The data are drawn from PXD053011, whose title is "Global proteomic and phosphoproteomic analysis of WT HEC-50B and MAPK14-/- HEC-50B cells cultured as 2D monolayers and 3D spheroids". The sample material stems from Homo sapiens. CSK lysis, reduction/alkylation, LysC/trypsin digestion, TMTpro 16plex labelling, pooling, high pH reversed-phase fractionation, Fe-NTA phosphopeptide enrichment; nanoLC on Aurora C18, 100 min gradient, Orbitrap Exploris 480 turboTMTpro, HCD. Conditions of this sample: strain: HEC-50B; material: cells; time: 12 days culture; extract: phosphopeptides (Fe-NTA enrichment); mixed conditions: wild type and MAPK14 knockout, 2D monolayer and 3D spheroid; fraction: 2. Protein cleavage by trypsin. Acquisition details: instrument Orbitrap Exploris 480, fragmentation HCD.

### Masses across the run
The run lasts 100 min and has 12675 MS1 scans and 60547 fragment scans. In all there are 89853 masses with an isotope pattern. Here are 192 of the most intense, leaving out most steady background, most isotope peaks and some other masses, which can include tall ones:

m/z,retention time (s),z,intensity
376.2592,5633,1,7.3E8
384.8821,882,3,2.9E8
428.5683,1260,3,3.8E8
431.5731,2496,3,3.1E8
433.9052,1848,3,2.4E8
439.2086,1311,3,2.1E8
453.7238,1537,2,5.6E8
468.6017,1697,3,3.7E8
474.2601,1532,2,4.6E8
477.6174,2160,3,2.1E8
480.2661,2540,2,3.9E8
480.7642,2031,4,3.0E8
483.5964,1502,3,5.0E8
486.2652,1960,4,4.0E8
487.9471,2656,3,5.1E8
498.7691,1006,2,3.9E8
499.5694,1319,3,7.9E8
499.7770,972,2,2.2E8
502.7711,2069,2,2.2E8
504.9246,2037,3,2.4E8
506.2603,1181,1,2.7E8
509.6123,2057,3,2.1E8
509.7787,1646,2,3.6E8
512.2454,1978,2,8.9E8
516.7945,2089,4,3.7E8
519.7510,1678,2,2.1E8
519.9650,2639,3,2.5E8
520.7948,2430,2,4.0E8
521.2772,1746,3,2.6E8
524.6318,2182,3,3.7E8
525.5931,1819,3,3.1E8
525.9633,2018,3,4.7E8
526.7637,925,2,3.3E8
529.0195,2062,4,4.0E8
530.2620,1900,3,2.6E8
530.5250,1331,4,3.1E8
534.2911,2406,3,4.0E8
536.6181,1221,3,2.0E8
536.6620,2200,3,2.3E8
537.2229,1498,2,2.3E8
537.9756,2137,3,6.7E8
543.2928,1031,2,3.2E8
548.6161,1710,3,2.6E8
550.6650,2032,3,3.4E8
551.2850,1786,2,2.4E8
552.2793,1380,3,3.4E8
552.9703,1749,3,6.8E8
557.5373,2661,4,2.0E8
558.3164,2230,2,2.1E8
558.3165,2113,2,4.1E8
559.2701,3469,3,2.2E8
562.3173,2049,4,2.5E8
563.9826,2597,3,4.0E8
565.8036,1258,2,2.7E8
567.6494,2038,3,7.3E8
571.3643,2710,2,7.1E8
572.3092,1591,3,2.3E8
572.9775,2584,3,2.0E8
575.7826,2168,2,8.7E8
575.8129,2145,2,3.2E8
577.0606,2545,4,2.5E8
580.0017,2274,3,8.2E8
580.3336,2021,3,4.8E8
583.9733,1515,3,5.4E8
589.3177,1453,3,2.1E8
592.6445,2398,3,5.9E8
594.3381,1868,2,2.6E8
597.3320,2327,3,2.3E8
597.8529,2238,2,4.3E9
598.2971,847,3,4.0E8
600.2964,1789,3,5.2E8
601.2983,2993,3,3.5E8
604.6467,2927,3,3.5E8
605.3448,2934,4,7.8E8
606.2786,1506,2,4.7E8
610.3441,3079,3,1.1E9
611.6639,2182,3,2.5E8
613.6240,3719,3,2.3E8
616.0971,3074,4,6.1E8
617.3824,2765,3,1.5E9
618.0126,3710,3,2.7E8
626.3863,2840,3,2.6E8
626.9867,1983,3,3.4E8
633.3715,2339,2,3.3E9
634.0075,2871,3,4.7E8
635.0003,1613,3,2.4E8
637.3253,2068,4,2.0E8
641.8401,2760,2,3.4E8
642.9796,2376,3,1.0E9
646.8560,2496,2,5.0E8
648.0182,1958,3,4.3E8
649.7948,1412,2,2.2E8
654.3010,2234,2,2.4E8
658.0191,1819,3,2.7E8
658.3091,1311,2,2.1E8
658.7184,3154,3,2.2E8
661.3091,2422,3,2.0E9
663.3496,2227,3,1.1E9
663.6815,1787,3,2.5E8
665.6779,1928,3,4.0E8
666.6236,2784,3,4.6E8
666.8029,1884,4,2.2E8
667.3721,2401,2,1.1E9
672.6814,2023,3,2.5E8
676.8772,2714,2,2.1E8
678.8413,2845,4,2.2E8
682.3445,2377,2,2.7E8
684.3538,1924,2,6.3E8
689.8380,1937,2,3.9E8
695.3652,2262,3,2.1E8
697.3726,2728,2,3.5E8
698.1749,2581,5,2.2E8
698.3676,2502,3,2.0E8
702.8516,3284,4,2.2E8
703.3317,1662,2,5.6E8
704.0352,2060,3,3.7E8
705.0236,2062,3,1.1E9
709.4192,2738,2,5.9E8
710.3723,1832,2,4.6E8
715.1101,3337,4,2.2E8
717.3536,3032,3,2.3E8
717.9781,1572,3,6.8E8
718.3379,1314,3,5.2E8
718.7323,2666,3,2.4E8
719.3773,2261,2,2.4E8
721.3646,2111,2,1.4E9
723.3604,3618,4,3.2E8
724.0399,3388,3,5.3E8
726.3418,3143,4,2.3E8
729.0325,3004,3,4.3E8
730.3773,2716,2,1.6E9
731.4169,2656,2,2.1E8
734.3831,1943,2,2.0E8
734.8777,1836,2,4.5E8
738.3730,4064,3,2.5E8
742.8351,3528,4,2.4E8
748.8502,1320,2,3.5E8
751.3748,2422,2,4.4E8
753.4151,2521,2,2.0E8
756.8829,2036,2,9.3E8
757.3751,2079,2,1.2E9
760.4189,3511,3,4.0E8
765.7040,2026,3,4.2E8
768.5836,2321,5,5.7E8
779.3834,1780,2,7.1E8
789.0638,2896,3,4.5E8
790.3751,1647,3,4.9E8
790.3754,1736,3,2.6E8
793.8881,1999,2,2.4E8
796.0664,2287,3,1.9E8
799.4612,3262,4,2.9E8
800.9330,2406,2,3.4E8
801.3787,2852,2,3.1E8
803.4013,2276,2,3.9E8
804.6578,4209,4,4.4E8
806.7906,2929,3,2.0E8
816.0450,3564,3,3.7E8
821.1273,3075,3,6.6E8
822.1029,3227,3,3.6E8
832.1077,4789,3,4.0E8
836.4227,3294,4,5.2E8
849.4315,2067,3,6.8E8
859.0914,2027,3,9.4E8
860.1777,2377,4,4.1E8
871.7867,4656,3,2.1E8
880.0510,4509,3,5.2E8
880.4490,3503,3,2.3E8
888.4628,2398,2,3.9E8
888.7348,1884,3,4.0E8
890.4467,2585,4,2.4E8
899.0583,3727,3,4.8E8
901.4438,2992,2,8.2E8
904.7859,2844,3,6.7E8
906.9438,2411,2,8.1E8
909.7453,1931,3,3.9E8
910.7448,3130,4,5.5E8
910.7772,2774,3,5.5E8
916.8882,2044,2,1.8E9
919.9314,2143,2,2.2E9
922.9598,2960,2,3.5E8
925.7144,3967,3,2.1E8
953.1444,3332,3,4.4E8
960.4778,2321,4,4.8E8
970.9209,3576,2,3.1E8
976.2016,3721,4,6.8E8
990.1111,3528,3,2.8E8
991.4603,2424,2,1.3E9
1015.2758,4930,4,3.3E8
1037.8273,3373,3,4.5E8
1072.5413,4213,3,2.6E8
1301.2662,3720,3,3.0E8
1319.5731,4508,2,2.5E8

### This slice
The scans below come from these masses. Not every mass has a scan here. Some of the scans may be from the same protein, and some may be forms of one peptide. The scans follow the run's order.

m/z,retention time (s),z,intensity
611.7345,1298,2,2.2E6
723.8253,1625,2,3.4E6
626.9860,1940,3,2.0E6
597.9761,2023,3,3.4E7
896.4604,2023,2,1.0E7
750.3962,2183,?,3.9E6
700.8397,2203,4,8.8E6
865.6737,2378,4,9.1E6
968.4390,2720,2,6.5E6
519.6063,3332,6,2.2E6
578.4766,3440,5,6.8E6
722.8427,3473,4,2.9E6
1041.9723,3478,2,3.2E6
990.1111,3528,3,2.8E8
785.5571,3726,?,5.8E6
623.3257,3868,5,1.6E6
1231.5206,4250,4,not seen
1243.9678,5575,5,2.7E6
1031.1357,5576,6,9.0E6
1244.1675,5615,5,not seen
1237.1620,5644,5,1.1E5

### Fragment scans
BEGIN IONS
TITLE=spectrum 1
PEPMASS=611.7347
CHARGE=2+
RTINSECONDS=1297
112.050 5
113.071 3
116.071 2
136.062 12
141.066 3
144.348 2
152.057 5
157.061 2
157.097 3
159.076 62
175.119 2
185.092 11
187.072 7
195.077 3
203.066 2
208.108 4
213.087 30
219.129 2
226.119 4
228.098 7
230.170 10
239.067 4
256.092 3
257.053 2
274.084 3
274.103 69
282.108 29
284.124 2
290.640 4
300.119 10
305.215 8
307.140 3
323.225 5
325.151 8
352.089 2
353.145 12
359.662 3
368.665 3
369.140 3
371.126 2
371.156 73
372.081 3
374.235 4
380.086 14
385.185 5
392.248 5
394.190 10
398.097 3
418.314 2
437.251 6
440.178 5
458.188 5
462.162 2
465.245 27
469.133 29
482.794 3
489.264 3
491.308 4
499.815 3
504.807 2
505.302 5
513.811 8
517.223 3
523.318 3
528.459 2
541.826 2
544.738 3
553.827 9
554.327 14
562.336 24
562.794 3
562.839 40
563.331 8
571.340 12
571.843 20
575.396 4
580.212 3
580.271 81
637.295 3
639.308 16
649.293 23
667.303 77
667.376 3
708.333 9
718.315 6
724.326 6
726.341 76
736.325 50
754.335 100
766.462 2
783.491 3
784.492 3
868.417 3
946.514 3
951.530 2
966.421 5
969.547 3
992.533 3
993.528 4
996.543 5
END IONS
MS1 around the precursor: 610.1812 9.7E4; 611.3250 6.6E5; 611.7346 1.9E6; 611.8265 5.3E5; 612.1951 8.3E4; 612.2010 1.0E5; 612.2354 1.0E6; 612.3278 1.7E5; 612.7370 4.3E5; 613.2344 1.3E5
Assigned peaks: y2+ 257.053; y3+ 372.081; y4+ 469.133; b1+ 465.245; b2+ 580.271; b3+ 667.303; b4+ 754.335; b6+ 966.421; y2-H3PO4+ 159.076; y3-H3PO4+ 274.103; y4-H3PO4+ 371.156; y5-H3PO4+ 458.188; b3-H2O+ 649.293; b4-H2O+ 736.325; a1+ 437.251; a3+ 639.308; a4+ 726.341; int(SP-CO) 157.097; int(SP) 185.092; int(DS) 203.066; int(PD) 213.087; int(SPD-H2O) 282.108; int(SPD) 300.119; int(PDS[+79.9663]) 380.086; cleaved tag 305.215
Best hit: [+304.2071]-C[+57.0215]DSSPDS[+79.9663]A
Estimated probability: 99%
From: Alpha-2-HS-glycoprotein (AHSG, P12763, Bos taurus), a common contaminant

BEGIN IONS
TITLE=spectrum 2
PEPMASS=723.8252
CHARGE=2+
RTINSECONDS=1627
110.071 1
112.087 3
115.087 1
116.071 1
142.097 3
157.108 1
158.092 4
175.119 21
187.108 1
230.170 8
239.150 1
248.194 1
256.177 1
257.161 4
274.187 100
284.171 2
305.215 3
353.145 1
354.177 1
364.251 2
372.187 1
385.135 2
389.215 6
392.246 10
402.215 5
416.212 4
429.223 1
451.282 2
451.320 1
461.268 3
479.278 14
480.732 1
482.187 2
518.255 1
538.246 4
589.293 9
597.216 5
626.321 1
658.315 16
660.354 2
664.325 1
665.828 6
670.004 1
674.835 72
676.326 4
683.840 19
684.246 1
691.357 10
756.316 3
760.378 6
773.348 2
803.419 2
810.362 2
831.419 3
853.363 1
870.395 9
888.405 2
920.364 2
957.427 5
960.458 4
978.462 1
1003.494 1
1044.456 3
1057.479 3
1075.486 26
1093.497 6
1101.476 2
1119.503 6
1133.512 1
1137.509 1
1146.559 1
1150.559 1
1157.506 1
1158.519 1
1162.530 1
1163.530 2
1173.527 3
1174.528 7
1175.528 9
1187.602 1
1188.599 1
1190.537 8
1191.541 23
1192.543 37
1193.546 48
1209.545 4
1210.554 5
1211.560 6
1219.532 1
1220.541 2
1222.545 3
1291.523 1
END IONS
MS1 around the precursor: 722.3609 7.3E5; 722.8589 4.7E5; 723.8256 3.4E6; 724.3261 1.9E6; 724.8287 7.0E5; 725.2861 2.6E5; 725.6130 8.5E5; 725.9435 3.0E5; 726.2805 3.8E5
Assigned peaks: y1+ 175.119; y2+ 274.187; y3+ 389.215; y4+ 518.255; y5+ 589.293; b1+ 392.246; b2+ 479.278; b4+ 691.357; y1-H2O+ 157.108; y1-NH3+ 158.092; y2-H2O+ 256.177; y2-NH3+ 257.161; y3-NH3+ 372.187; y6-H3PO4+ 658.315; y7-H3PO4+ 773.348; y8-H3PO4+ 870.395; y9-H3PO4+ 957.427; b2-H2O+ 461.268; b5-H3PO4+ 760.378; b6-H3PO4+ 831.419; b7-H3PO4+ 960.458; b8-H3PO4+ 1075.486; a1+ 364.251; a2+ 451.282; parent-H3PO4++ 674.835; imm R-NH3 112.087; cleaved tag 305.215
Best hit: [+304.2071]-SSPDS[+79.9663]AEDVR
Estimated probability: 99%
From: Alpha-2-HS-glycoprotein (AHSG, P12763, Bos taurus), a common contaminant

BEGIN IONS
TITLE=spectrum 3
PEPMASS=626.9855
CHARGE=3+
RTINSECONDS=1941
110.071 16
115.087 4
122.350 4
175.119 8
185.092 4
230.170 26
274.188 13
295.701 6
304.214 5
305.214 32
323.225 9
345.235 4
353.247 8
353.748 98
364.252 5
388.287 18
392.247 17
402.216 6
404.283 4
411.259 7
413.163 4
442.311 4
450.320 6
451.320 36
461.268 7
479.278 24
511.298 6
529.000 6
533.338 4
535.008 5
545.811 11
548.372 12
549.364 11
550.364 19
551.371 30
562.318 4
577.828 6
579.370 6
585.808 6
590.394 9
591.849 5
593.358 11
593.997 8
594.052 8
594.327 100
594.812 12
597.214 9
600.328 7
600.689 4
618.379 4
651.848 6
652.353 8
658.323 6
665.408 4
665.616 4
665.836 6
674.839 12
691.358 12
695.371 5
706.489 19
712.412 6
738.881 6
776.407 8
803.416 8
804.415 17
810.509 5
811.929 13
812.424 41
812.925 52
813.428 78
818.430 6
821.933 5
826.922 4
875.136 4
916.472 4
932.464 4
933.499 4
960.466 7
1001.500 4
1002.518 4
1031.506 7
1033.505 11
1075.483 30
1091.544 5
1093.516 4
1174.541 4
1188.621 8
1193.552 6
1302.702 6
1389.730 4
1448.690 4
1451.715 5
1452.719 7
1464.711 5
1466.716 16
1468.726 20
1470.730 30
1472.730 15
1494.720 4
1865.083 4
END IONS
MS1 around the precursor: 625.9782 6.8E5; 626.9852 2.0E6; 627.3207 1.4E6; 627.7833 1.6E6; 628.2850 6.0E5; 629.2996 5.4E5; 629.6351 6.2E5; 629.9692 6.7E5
Compared with scan 2, this peptide measures about 432.30 Da heavier. Recurring here: scan 2's b1+, b2+ and b4+. Moved by the same mass: that scan's y2+ to 706.489 (y3+ here).
Assigned peaks: y1+ 451.320; y2++ 304.214; y3+ 706.489; y3++ 353.748; y4++ 411.259; y6++ 511.298; b1+ 392.247; b2+ 479.278; b4+ 691.358; y2-NH3+ 590.394; y2-NH3++ 295.701; y3-NH3++ 345.235; y7-H3PO4++ 545.811; y9-H3PO4+ 1302.702; y9-H3PO4++ 651.848; y10-H3PO4+ 1389.730; y10-H3PO4++ 695.371; b2-H2O+ 461.268; b7-H3PO4+ 960.466; b8-H3PO4+ 1075.483; b10-H3PO4++ 665.836; a1+ 364.252; parent-H3PO4+++ 594.327; cleaved tag 305.214; y9-H3PO4++ iso1 652.353
Best hit: [+304.2071]-SSPDS[+79.9663]AEDVRK[+304.2071]
Estimated probability: 99%
From: Alpha-2-HS-glycoprotein (AHSG, P12763, Bos taurus), a common contaminant

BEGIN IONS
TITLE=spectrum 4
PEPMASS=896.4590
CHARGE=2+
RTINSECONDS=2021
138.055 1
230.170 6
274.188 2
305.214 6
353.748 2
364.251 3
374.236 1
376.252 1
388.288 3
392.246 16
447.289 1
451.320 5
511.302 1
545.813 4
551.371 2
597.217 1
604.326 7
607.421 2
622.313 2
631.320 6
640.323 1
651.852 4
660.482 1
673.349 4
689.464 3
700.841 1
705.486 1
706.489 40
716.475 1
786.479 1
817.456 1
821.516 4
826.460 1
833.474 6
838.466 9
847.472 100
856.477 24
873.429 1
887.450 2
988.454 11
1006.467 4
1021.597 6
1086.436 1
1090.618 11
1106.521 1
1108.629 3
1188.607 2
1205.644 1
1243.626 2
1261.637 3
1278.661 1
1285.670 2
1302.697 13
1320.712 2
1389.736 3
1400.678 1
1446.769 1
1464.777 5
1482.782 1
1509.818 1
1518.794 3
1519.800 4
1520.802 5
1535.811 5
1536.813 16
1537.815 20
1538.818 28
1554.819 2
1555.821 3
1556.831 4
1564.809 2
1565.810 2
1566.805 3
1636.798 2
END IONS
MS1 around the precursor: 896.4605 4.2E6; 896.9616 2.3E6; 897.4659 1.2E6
Relative to scan 3, the neutral mass is about 87.03 Da lighter. Shared peaks include that scan's b1+, y1+, y3+ and y6++. Moved by the same mass: that scan's b4+ to 604.326 (b3+ here).
Assigned peaks: y1+ 451.320; y2+ 607.421; y3+ 706.489; y4+ 821.516; y6+ 1021.597; y6++ 511.302; y9+ 1400.678; y9++ 700.841; b1+ 392.246; b3+ 604.326; b7+ 1086.436; y3-NH3+ 689.464; y7-H3PO4+ 1090.618; y7-H3PO4++ 545.813; y8-H3PO4+ 1205.644; y9-H3PO4+ 1302.697; y9-H3PO4++ 651.852; b4-H3PO4+ 673.349; b6-H3PO4+ 873.429; b7-H3PO4+ 988.454; b9-H3PO4+ 1243.626; b9-H3PO4++ 622.313; a1+ 364.251; parent-H3PO4++ 847.472; parent-H2O++ 887.450; cleaved tag 305.214
Best hit: [+304.2071]-SPDS[+79.9663]AEDVRK[+304.2071]
Estimated probability: 99%
From: Alpha-2-HS-glycoprotein (AHSG, P12763, Bos taurus), a common contaminant

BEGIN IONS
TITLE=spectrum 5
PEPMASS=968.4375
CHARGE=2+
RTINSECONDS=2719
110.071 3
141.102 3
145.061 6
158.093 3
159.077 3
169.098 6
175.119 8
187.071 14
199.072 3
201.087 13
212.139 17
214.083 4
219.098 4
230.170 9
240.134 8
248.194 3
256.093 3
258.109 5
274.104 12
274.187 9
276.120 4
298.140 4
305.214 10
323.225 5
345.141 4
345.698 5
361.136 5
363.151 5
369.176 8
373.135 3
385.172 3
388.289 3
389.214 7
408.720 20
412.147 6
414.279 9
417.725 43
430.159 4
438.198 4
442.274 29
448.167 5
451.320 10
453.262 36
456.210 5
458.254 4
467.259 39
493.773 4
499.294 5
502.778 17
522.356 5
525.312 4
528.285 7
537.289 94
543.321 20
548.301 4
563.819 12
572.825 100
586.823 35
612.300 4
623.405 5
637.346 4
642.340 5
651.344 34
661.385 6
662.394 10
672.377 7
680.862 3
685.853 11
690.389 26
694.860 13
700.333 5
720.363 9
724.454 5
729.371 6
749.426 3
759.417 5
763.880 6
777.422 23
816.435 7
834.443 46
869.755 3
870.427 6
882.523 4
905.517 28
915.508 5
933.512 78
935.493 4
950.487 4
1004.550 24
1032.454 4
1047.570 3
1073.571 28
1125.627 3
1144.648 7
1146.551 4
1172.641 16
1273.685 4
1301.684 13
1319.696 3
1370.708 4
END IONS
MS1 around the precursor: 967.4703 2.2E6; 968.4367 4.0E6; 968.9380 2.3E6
Assigned peaks: y2+ 219.098; y3+ 276.120; y4+ 363.151; b1+ 442.274; b2+ 543.321; b3+ 690.389; b4+ 777.422; b5+ 834.443; b6+ 933.512; b7+ 1004.550; b10++ 700.333; y2-H2O+ 201.087; y3-H2O+ 258.109; y4-H2O+ 345.141; b2-H2O+ 525.312; b3-H2O+ 672.377; b4-H2O+ 759.417; b5-H2O+ 816.435; b6-H2O+ 915.508; b8-H3PO4+ 1073.571; b8-H3PO4++ 537.289; b9-H3PO4+ 1172.641; b9-H3PO4++ 586.823; b10-H3PO4+ 1301.684; b10-H3PO4++ 651.344; b11-H3PO4++ 694.860; a1+ 414.279; a3+ 662.394; a4+ 749.426; a6+ 905.517; int(SG) 145.061; int(GE-CO) 159.077; int(GE) 187.071; int(SGE-H2O) 256.093; int(SGE) 274.104; int(SSGE) 361.136; imm H 110.071; cleaved tag 305.214
Best hit: [+304.2071]-HTFSGVAS[+79.9663]VESSSGEA
Estimated probability: 99%
From: Alpha-2-HS-glycoprotein (AHSG, P12763, Bos taurus), a common contaminant

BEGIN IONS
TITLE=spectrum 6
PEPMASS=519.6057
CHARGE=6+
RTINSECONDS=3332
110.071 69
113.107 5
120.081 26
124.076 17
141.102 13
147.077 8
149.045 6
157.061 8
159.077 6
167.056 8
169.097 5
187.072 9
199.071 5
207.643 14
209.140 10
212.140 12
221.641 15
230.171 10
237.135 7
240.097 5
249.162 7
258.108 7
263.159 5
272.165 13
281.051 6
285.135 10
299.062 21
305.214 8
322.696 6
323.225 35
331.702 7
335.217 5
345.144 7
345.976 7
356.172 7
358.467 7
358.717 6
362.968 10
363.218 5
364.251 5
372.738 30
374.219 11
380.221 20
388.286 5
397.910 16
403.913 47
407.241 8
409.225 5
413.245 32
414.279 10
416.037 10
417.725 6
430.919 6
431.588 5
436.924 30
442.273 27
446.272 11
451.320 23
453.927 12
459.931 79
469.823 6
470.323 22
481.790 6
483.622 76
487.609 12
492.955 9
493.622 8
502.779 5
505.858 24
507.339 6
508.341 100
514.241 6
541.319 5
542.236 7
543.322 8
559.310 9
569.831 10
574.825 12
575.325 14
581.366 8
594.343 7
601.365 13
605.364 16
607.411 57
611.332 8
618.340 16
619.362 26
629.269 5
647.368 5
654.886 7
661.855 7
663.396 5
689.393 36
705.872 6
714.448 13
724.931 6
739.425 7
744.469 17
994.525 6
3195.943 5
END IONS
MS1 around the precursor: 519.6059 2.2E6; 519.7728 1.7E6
Assigned peaks: y1+ 451.320; y2+ 508.341; y3+ 607.411; y4+ 744.469; y4++ 372.738; y5++ 446.272; y6++ 481.790; y8++ 574.825; y9++ 618.340; y10++ 661.855; int(GEA-H2O) 240.097; int(GEA) 258.108; int(AFH) 356.172; imm H 110.071; imm F 120.081; cleaved tag 305.214; y8++ iso1 575.325
Best hit: [+304.2071]-DLRHTFSGVASVESSSGEAFHVGK[+304.2071]
Estimated probability: 90%
From: Alpha-2-HS-glycoprotein (AHSG, P12763, Bos taurus), a common contaminant

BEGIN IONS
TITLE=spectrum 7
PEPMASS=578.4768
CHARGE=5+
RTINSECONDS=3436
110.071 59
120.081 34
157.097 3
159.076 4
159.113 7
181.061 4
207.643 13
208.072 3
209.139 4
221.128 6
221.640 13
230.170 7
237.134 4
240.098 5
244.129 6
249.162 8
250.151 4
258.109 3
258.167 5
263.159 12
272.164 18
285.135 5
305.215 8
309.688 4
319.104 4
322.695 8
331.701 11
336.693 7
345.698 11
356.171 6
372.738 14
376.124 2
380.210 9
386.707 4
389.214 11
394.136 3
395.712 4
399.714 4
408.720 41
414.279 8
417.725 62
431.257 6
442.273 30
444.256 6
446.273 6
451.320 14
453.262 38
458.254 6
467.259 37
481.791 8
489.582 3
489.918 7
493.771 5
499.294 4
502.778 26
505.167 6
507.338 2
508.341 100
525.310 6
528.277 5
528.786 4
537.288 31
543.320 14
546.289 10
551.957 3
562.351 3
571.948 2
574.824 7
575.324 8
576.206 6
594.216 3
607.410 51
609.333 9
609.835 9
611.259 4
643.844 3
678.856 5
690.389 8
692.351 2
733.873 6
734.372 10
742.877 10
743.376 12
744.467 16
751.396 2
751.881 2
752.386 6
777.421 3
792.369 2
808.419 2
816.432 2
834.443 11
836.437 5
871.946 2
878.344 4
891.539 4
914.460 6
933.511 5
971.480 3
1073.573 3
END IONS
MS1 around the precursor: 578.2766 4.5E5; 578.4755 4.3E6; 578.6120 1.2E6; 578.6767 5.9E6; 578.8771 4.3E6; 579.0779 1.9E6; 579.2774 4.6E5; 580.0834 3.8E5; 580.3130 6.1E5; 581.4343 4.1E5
Relative to scan 5, the neutral mass is about 952.49 Da heavier. The peaks in common include scan 5's b1+, b2+, b3+, b4+, b5+ and b6+.
Assigned peaks: y1+ 451.320; y2+ 508.341; y3+ 607.410; y4+ 744.467; y4++ 372.738; y5+ 891.539; y5++ 446.273; y6++ 481.791; y8++ 574.824; b1+ 442.273; b1++ 221.640; b2+ 543.320; b2++ 272.164; b3+ 690.389; b3++ 345.698; b4+ 777.421; b4++ 389.214; b5+ 834.443; b5++ 417.725; b6+ 933.511; b6++ 467.259; b7++ 502.778; y9-H3PO4++ 609.333; b2-H2O+ 525.310; b2-H2O++ 263.159; b3-H2O++ 336.693; b4-H2O++ 380.210; b5-H2O+ 816.432; b5-H2O++ 408.720; b6-H2O++ 458.254; b7-H2O++ 493.771; b8-H3PO4+ 1073.573; b8-H3PO4++ 537.288; a1+ 414.279; int(GV) 157.097; int(HV-CO) 209.139; int(HV) 237.134; int(GEA-H2O) 240.098; int(SGV) 244.129; int(GEA) 258.109; int(FH) 285.135; int(AFH) 356.171; imm H 110.071; imm F 120.081; cleaved tag 305.215; y8++ iso1 575.324; y9-H3PO4++ iso1 609.835
Best hit: [+304.2071]-HTFSGVAS[+79.9663]VESSS[+79.9663]GEAFHVGK[+304.2071]
Estimated probability: 55%
Also possible: [+304.2071]-HTFSGVAS[+79.9663]VES[+79.9663]SSGEAFHVGK[+304.2071] (15%); [+304.2071]-HTFSGVAS[+79.9663]VESS[+79.9663]SGEAFHVGK[+304.2071] (10%); [+304.2071]-HTFSGVASVESS[+79.9663]S[+79.9663]GEAFHVGK[+304.2071] (10%)
From: Alpha-2-HS-glycoprotein (AHSG, P12763, Bos taurus), a common contaminant

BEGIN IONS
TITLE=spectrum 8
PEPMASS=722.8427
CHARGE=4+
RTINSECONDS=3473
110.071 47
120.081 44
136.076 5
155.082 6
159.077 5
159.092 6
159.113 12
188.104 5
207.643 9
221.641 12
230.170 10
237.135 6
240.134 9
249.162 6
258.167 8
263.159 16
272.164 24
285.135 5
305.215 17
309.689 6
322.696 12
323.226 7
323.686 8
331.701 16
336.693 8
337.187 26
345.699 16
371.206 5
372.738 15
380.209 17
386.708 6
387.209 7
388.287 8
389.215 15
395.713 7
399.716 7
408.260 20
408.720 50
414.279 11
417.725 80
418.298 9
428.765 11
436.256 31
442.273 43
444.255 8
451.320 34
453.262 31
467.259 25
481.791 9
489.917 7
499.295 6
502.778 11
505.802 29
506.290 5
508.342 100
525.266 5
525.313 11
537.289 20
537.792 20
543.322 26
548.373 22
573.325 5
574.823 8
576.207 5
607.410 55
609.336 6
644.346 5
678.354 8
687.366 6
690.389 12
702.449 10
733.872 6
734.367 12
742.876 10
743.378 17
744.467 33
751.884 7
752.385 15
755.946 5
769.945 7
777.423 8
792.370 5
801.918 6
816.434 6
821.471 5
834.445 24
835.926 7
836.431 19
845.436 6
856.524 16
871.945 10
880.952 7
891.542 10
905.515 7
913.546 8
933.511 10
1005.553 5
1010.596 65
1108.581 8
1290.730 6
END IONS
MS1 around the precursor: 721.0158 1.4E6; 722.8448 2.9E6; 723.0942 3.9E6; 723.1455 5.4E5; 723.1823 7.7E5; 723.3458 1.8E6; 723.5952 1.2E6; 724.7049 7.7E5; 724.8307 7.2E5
Against scan 5, the neutral mass is about 952.48 Da heavier. The peaks in common include scan 5's b1+, b2+, b3+, b4+, b5+ and b6+.
Assigned peaks: y1+ 451.320; y2+ 508.342; y3+ 607.410; y4+ 744.467; y4++ 372.738; y5+ 891.542; y6++ 481.791; y8++ 574.823; b1+ 442.273; b1++ 221.641; b2+ 543.322; b2++ 272.164; b3+ 690.389; b3++ 345.699; b4+ 777.423; b4++ 389.215; b5+ 834.445; b5++ 417.725; b6+ 933.511; b6++ 467.259; b7++ 502.778; y9-H3PO4++ 609.336; b2-H2O+ 525.313; b2-H2O++ 263.159; b3-H2O++ 336.693; b4-H2O++ 380.209; b5-H2O+ 816.434; b5-H2O++ 408.720; b8-H3PO4++ 537.289; a1+ 414.279; a6+ 905.515; int(HV) 237.135; int(FH) 285.135; imm H 110.071; imm F 120.081; cleaved tag 305.215; b8-H3PO4++ iso1 537.792
Best hit: [+304.2071]-HTFSGVAS[+79.9663]VESSS[+79.9663]GEAFHVGK[+304.2071]
Estimated probability: 55%
Also possible: [+304.2071]-HTFSGVAS[+79.9663]VES[+79.9663]SSGEAFHVGK[+304.2071] (25%); [+304.2071]-HTFSGVAS[+79.9663]VESS[+79.9663]SGEAFHVGK[+304.2071] (15%)
From: Alpha-2-HS-glycoprotein (AHSG, P12763, Bos taurus), a common contaminant

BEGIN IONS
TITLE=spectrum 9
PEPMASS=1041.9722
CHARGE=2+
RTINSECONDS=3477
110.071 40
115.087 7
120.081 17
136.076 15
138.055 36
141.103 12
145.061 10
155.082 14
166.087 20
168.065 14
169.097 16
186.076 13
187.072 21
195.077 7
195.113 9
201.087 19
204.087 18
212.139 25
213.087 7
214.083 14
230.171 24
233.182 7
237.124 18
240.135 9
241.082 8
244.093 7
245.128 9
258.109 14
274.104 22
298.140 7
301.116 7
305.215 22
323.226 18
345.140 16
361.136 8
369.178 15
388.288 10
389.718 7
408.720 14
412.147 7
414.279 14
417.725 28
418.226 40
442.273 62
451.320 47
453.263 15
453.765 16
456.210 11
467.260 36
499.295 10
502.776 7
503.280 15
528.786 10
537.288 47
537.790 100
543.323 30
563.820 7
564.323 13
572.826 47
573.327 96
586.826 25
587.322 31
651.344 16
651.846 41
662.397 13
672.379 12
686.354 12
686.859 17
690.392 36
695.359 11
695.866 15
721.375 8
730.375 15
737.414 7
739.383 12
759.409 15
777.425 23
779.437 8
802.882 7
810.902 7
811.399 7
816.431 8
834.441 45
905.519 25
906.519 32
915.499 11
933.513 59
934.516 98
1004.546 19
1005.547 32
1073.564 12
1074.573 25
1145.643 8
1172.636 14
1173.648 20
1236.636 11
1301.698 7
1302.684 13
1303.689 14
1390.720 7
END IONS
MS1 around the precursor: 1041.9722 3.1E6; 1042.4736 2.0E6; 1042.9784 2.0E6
Relative to scan 5, the neutral mass is about 147.07 Da heavier. Shared peaks include scan 5's b1+, b2+, b3+, b4+, b5+, b6+ and b7+.
Assigned peaks: y1+ 166.087; y2+ 237.124; b1+ 442.273; b2+ 543.323; b3+ 690.392; b4+ 777.425; b5+ 834.441; b6+ 933.513; b7+ 1004.546; b3-H2O+ 672.379; b4-H2O+ 759.409; b5-H2O+ 816.431; b6-H2O+ 915.499; b8-H3PO4+ 1073.564; b8-H3PO4++ 537.288; b9-H3PO4+ 1172.636; b9-H3PO4++ 586.826; b10-H3PO4+ 1301.698; b10-H3PO4++ 651.344; a1+ 414.279; a3+ 662.397; a6+ 905.519; int(GEA) 258.109; int(SGE) 274.104; int(SGEA) 345.140; int(SSGE) 361.136; imm H 110.071; imm F 120.081; cleaved tag 305.215; b9-H3PO4++ iso1 587.322; b9-H3PO4+ iso1 1173.648
Best hit: [+304.2071]-HTFSGVAS[+79.9663]VESSSGEAF
Estimated probability: 99%
From: Alpha-2-HS-glycoprotein (AHSG, P12763, Bos taurus), a common contaminant

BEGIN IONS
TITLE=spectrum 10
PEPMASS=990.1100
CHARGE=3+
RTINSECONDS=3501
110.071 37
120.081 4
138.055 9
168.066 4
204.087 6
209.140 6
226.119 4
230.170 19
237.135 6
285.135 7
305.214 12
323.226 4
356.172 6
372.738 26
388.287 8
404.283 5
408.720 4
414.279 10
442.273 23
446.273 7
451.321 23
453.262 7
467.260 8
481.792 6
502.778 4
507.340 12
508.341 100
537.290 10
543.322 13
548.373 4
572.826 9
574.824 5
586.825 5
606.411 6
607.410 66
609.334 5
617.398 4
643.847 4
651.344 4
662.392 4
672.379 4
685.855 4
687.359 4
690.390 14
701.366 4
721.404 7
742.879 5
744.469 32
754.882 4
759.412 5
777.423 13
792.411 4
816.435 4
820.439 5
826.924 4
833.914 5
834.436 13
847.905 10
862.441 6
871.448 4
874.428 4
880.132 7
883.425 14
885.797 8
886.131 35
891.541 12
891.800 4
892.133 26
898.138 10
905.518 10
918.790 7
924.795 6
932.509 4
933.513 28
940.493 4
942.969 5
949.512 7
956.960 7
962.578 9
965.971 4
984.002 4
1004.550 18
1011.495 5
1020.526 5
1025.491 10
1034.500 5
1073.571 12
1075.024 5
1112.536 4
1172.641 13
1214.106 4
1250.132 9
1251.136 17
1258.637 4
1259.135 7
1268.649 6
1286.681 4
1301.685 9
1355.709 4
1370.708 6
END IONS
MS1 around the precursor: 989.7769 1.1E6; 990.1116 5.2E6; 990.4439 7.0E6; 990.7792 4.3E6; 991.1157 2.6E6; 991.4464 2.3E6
Relative to scan 9, the neutral mass is about 885.38 Da heavier. The peaks in common include scan 9's b1+, b2+, b3+, b4+, b6+ and b7+.
Assigned peaks: y1+ 451.321; y2+ 508.341; y3+ 607.410; y4+ 744.469; y4++ 372.738; y5+ 891.541; y5++ 446.273; y6+ 962.578; y6++ 481.792; y8++ 574.824; b1+ 442.273; b2+ 543.322; b3+ 690.390; b4+ 777.423; b6+ 933.513; b6++ 467.260; b7+ 1004.550; b7++ 502.778; y9-H3PO4++ 609.334; b3-H2O+ 672.379; b4-H2O+ 759.412; b5-H2O+ 816.435; b5-H2O++ 408.720; b8-H3PO4+ 1073.571; b8-H3PO4++ 537.290; b9-H3PO4+ 1172.641; b9-H3PO4++ 586.825; b10-H3PO4+ 1301.685; b10-H3PO4++ 651.344; a1+ 414.279; a3+ 662.392; a6+ 905.518; int(HV-CO) 209.140; int(HV) 237.135; int(FH) 285.135; int(AFH) 356.172; imm H 110.071; imm F 120.081; cleaved tag 305.214
Best hit: [+304.2071]-HTFSGVAS[+79.9663]VESS[+79.9663]S[+79.9663]GEAFHVGK[+304.2071]
Estimated probability: 55%
Also possible: [+304.2071]-HTFSGVAS[+79.9663]VES[+79.9663]SS[+79.9663]GEAFHVGK[+304.2071] (35%); [+304.2071]-HTFSGVAS[+79.9663]VES[+79.9663]S[+79.9663]SGEAFHVGK[+304.2071] (5%)
From: Alpha-2-HS-glycoprotein (AHSG, P12763, Bos taurus), a common contaminant

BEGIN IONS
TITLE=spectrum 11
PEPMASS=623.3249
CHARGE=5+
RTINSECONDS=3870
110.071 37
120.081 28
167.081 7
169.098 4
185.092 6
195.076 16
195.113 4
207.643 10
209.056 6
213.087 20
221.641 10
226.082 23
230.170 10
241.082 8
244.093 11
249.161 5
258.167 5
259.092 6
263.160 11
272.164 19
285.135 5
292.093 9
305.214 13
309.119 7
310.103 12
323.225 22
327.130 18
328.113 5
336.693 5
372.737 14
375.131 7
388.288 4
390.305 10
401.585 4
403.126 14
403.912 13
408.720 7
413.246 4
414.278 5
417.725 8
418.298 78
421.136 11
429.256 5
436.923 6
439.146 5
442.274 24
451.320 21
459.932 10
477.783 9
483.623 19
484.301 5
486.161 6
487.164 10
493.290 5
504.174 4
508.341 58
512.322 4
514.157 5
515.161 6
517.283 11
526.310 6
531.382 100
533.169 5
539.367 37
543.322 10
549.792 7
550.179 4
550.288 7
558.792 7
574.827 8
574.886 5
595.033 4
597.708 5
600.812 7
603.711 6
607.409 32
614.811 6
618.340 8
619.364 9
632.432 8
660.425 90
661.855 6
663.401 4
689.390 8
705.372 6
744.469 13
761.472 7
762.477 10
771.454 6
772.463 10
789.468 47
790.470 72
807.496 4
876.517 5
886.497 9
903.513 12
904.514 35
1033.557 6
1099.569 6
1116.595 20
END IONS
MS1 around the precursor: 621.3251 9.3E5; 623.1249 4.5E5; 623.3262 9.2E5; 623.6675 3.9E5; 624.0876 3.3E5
The same neutral mass as scan 6, at another charge, but 9 min later. Shared peaks include that scan's y1+, y2+, y3+, y4+, y4++, y8++, y9++ and y10++.
Assigned peaks: y1+ 451.320; y2+ 508.341; y3+ 607.409; y4+ 744.469; y4++ 372.737; y8++ 574.827; y9++ 618.340; y10++ 661.855; y11++ 705.372; imm H 110.071; imm F 120.081; cleaved tag 305.214
Best hit: [+304.2071]-DLRHTFSGVASVESSSGEAFHVGK[+304.2071]
Estimated probability: 75%
From: Alpha-2-HS-glycoprotein (AHSG, P12763, Bos taurus), a common contaminant, if the peptide is right

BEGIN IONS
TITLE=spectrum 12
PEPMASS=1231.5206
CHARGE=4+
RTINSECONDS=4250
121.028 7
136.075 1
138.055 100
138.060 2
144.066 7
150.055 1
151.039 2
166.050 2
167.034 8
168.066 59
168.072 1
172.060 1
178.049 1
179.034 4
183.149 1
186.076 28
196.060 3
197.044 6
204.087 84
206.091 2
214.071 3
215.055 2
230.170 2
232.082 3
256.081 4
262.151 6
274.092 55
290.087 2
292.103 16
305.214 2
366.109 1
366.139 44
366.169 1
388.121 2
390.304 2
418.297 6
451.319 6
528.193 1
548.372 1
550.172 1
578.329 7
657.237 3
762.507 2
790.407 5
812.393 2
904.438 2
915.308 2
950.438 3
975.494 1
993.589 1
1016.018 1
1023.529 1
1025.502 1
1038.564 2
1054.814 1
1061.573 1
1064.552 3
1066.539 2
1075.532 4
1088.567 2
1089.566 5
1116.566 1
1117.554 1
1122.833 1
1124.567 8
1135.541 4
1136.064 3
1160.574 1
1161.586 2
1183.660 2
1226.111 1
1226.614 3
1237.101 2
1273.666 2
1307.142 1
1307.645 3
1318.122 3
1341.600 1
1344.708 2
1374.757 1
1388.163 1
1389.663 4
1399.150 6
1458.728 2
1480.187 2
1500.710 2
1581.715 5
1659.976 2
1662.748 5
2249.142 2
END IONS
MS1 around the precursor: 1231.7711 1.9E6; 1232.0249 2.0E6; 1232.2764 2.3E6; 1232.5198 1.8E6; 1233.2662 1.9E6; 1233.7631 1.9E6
Assigned peaks: y2+ 262.151; b1+ 418.297; b2+ 578.329; b4+ 790.407; b5+ 950.438; b7+ 1160.574; b8+ 1273.666; b9+ 1344.708; a1+ 390.304; HexNAc fragment oxonium 138.055; HexNAc fragment oxonium 144.066; HexNAc-2H2O oxonium 168.066; HexNAc-H2O oxonium 186.076; HexNAc oxonium 204.087; NeuAc-H2O oxonium 274.092; NeuAc oxonium 292.103; HexHexNAc oxonium 366.139; Hex2HexNAc oxonium 528.193; HexHexNAcNeuAc oxonium 657.237; Y1++ 1124.567; Y2++ 1226.111; Y3++ 1307.142; Y4++ 1388.163; cleaved tag 305.214; b7+ iso1 1161.586; Y2++ iso1 1226.614; Y3++ iso1 1307.645
Best hit: [+304.2071]-LC[+57.0215]PDC[+57.0215]PLLAPLNDSR plus an N-glycan near 2878 Da; its composition is open
Estimated probability: 90%
From: Alpha-2-HS-glycoprotein (AHSG, P12763, Bos taurus), a common contaminant

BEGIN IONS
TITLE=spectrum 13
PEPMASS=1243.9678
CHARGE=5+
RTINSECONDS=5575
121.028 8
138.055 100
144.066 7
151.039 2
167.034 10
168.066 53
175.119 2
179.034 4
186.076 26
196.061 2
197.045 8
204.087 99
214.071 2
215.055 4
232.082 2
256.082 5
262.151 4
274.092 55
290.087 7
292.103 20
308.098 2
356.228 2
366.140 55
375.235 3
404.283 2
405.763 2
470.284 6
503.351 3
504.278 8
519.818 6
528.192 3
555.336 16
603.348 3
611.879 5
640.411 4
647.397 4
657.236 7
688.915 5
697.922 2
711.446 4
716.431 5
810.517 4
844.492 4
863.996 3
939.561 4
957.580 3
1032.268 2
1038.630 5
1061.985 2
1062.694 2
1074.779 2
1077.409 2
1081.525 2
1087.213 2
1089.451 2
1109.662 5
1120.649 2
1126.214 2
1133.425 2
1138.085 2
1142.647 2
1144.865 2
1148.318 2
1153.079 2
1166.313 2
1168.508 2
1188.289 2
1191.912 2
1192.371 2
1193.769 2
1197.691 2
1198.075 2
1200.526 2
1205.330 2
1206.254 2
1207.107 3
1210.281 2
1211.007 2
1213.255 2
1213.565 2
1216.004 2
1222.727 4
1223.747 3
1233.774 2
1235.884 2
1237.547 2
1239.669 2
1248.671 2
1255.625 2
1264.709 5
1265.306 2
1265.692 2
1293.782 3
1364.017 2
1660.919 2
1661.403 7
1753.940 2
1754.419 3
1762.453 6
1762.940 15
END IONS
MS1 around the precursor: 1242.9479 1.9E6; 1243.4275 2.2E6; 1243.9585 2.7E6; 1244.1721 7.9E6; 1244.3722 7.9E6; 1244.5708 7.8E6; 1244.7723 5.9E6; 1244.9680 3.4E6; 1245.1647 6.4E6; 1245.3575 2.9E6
Assigned peaks: no assignments
Best hit: unidentified

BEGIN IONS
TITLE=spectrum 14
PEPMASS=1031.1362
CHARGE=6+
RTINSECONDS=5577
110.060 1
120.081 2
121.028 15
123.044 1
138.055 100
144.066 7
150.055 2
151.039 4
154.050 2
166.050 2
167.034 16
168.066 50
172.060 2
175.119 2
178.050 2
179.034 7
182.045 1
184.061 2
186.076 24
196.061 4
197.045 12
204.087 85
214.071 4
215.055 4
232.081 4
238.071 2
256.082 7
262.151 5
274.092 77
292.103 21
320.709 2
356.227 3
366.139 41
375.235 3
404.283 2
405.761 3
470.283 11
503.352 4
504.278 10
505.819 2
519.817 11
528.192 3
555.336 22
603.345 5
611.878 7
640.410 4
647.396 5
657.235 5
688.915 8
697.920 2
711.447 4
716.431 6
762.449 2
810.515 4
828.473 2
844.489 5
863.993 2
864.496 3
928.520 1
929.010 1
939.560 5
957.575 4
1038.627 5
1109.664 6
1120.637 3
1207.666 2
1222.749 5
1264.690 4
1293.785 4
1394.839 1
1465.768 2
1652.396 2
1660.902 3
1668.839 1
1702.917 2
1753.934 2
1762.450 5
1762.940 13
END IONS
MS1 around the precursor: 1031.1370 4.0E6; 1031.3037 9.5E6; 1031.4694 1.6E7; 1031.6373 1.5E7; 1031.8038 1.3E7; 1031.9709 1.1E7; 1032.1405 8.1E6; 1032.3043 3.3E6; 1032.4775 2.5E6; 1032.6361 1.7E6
Assigned peaks: no assignments
Best hit: no reliable match

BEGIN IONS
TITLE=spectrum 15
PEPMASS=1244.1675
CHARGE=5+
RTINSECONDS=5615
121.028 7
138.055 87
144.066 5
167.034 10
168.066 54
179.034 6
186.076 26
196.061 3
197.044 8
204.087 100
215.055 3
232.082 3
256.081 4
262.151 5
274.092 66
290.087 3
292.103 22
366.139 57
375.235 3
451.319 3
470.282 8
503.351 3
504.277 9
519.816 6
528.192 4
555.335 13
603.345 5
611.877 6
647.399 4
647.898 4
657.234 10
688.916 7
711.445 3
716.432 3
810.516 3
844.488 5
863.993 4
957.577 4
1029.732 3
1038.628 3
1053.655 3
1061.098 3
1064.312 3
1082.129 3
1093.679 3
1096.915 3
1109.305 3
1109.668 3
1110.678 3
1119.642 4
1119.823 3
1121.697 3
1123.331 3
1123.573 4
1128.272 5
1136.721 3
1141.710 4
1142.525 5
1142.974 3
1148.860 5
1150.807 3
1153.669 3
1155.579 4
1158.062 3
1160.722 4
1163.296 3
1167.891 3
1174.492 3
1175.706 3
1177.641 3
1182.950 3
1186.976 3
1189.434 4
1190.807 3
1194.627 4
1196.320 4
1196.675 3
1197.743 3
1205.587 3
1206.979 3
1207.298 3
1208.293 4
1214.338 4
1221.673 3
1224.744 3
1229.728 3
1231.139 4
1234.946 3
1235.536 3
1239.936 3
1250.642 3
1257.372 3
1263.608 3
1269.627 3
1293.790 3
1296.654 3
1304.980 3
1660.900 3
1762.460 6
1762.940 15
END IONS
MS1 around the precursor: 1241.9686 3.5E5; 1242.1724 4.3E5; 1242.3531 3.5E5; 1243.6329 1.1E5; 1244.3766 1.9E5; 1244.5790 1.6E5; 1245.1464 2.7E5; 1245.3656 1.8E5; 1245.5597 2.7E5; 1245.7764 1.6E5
Assigned peaks: no assignments
Best hit: none found

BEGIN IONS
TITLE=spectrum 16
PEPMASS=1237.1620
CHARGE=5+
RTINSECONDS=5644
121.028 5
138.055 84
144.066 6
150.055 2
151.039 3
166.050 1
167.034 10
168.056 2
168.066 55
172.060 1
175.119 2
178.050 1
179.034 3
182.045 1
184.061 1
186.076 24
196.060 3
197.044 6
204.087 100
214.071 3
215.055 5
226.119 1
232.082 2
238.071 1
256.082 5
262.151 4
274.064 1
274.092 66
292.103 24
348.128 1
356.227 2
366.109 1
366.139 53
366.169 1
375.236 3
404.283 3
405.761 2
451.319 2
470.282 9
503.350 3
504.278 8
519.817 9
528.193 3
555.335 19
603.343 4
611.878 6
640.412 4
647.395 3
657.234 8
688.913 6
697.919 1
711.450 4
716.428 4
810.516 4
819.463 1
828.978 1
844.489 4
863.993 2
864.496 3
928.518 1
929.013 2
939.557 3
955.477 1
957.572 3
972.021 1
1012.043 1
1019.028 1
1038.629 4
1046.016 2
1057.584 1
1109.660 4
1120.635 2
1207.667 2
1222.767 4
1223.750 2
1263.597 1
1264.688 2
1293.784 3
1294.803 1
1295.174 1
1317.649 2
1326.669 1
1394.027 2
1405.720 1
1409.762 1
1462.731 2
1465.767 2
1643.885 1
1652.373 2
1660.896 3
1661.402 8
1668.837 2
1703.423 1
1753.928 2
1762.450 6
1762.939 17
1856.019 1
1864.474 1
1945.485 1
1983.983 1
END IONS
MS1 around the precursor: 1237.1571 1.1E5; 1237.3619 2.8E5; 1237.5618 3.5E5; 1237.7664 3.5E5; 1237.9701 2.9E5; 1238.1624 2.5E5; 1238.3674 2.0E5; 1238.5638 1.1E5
Assigned peaks: no assignments
Best hit: unidentified

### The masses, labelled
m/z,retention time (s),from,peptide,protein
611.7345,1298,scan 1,[+304.2071]-C[+57.0215]DSSPDS[+79.9663]A,"AHSG of Bos taurus, a contaminant"
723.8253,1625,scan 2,[+304.2071]-SSPDS[+79.9663]AEDVR,"AHSG of Bos taurus, a contaminant"
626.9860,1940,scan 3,[+304.2071]-SSPDS[+79.9663]AEDVRK[+304.2071],"AHSG of Bos taurus, a contaminant"
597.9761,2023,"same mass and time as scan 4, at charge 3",[+304.2071]-SPDS[+79.9663]AEDVRK[+304.2071],"AHSG of Bos taurus, a contaminant"
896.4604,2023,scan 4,[+304.2071]-SPDS[+79.9663]AEDVRK[+304.2071],"AHSG of Bos taurus, a contaminant"
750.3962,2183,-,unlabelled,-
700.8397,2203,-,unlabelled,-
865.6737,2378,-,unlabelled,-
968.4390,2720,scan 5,[+304.2071]-HTFSGVAS[+79.9663]VESSSGEA,"AHSG of Bos taurus, a contaminant"
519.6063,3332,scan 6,[+304.2071]-DLRHTFSGVASVESSSGEAFHVGK[+304.2071],"AHSG of Bos taurus, a contaminant"
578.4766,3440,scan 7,[+304.2071]-HTFSGVAS[+79.9663]VESSS[+79.9663]GEAFHVGK[+304.2071] (site uncertain),"AHSG of Bos taurus, a contaminant"
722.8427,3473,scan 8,[+304.2071]-HTFSGVAS[+79.9663]VESSS[+79.9663]GEAFHVGK[+304.2071] (site uncertain),"AHSG of Bos taurus, a contaminant"
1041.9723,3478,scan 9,[+304.2071]-HTFSGVAS[+79.9663]VESSSGEAF,"AHSG of Bos taurus, a contaminant"
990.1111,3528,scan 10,[+304.2071]-HTFSGVAS[+79.9663]VESS[+79.9663]S[+79.9663]GEAFHVGK[+304.2071] (site uncertain),"AHSG of Bos taurus, a contaminant"
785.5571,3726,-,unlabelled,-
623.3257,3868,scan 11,[+304.2071]-DLRHTFSGVASVESSSGEAFHVGK[+304.2071] (uncertain),"AHSG of Bos taurus, a contaminant, if the peptide is right"
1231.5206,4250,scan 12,[+304.2071]-LC[+57.0215]PDC[+57.0215]PLLAPLNDSR carrying about 2878 Da of N-glycan of unsettled composition,"AHSG of Bos taurus, a contaminant"
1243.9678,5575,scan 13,unlabelled,-
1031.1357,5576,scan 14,unlabelled,-
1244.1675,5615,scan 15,unlabelled,-
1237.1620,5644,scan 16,unlabelled,-

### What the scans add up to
- Scans 1, 2, 3, 4, 5, 6, 7, 8, 9, 10 and 12: 9 peptides of Alpha-2-HS-glycoprotein (AHSG, P12763, Bos taurus), a common contaminant. These scans cover residues 132-159 and 310-333 of its 359 residues. Scan 11 may belong here too.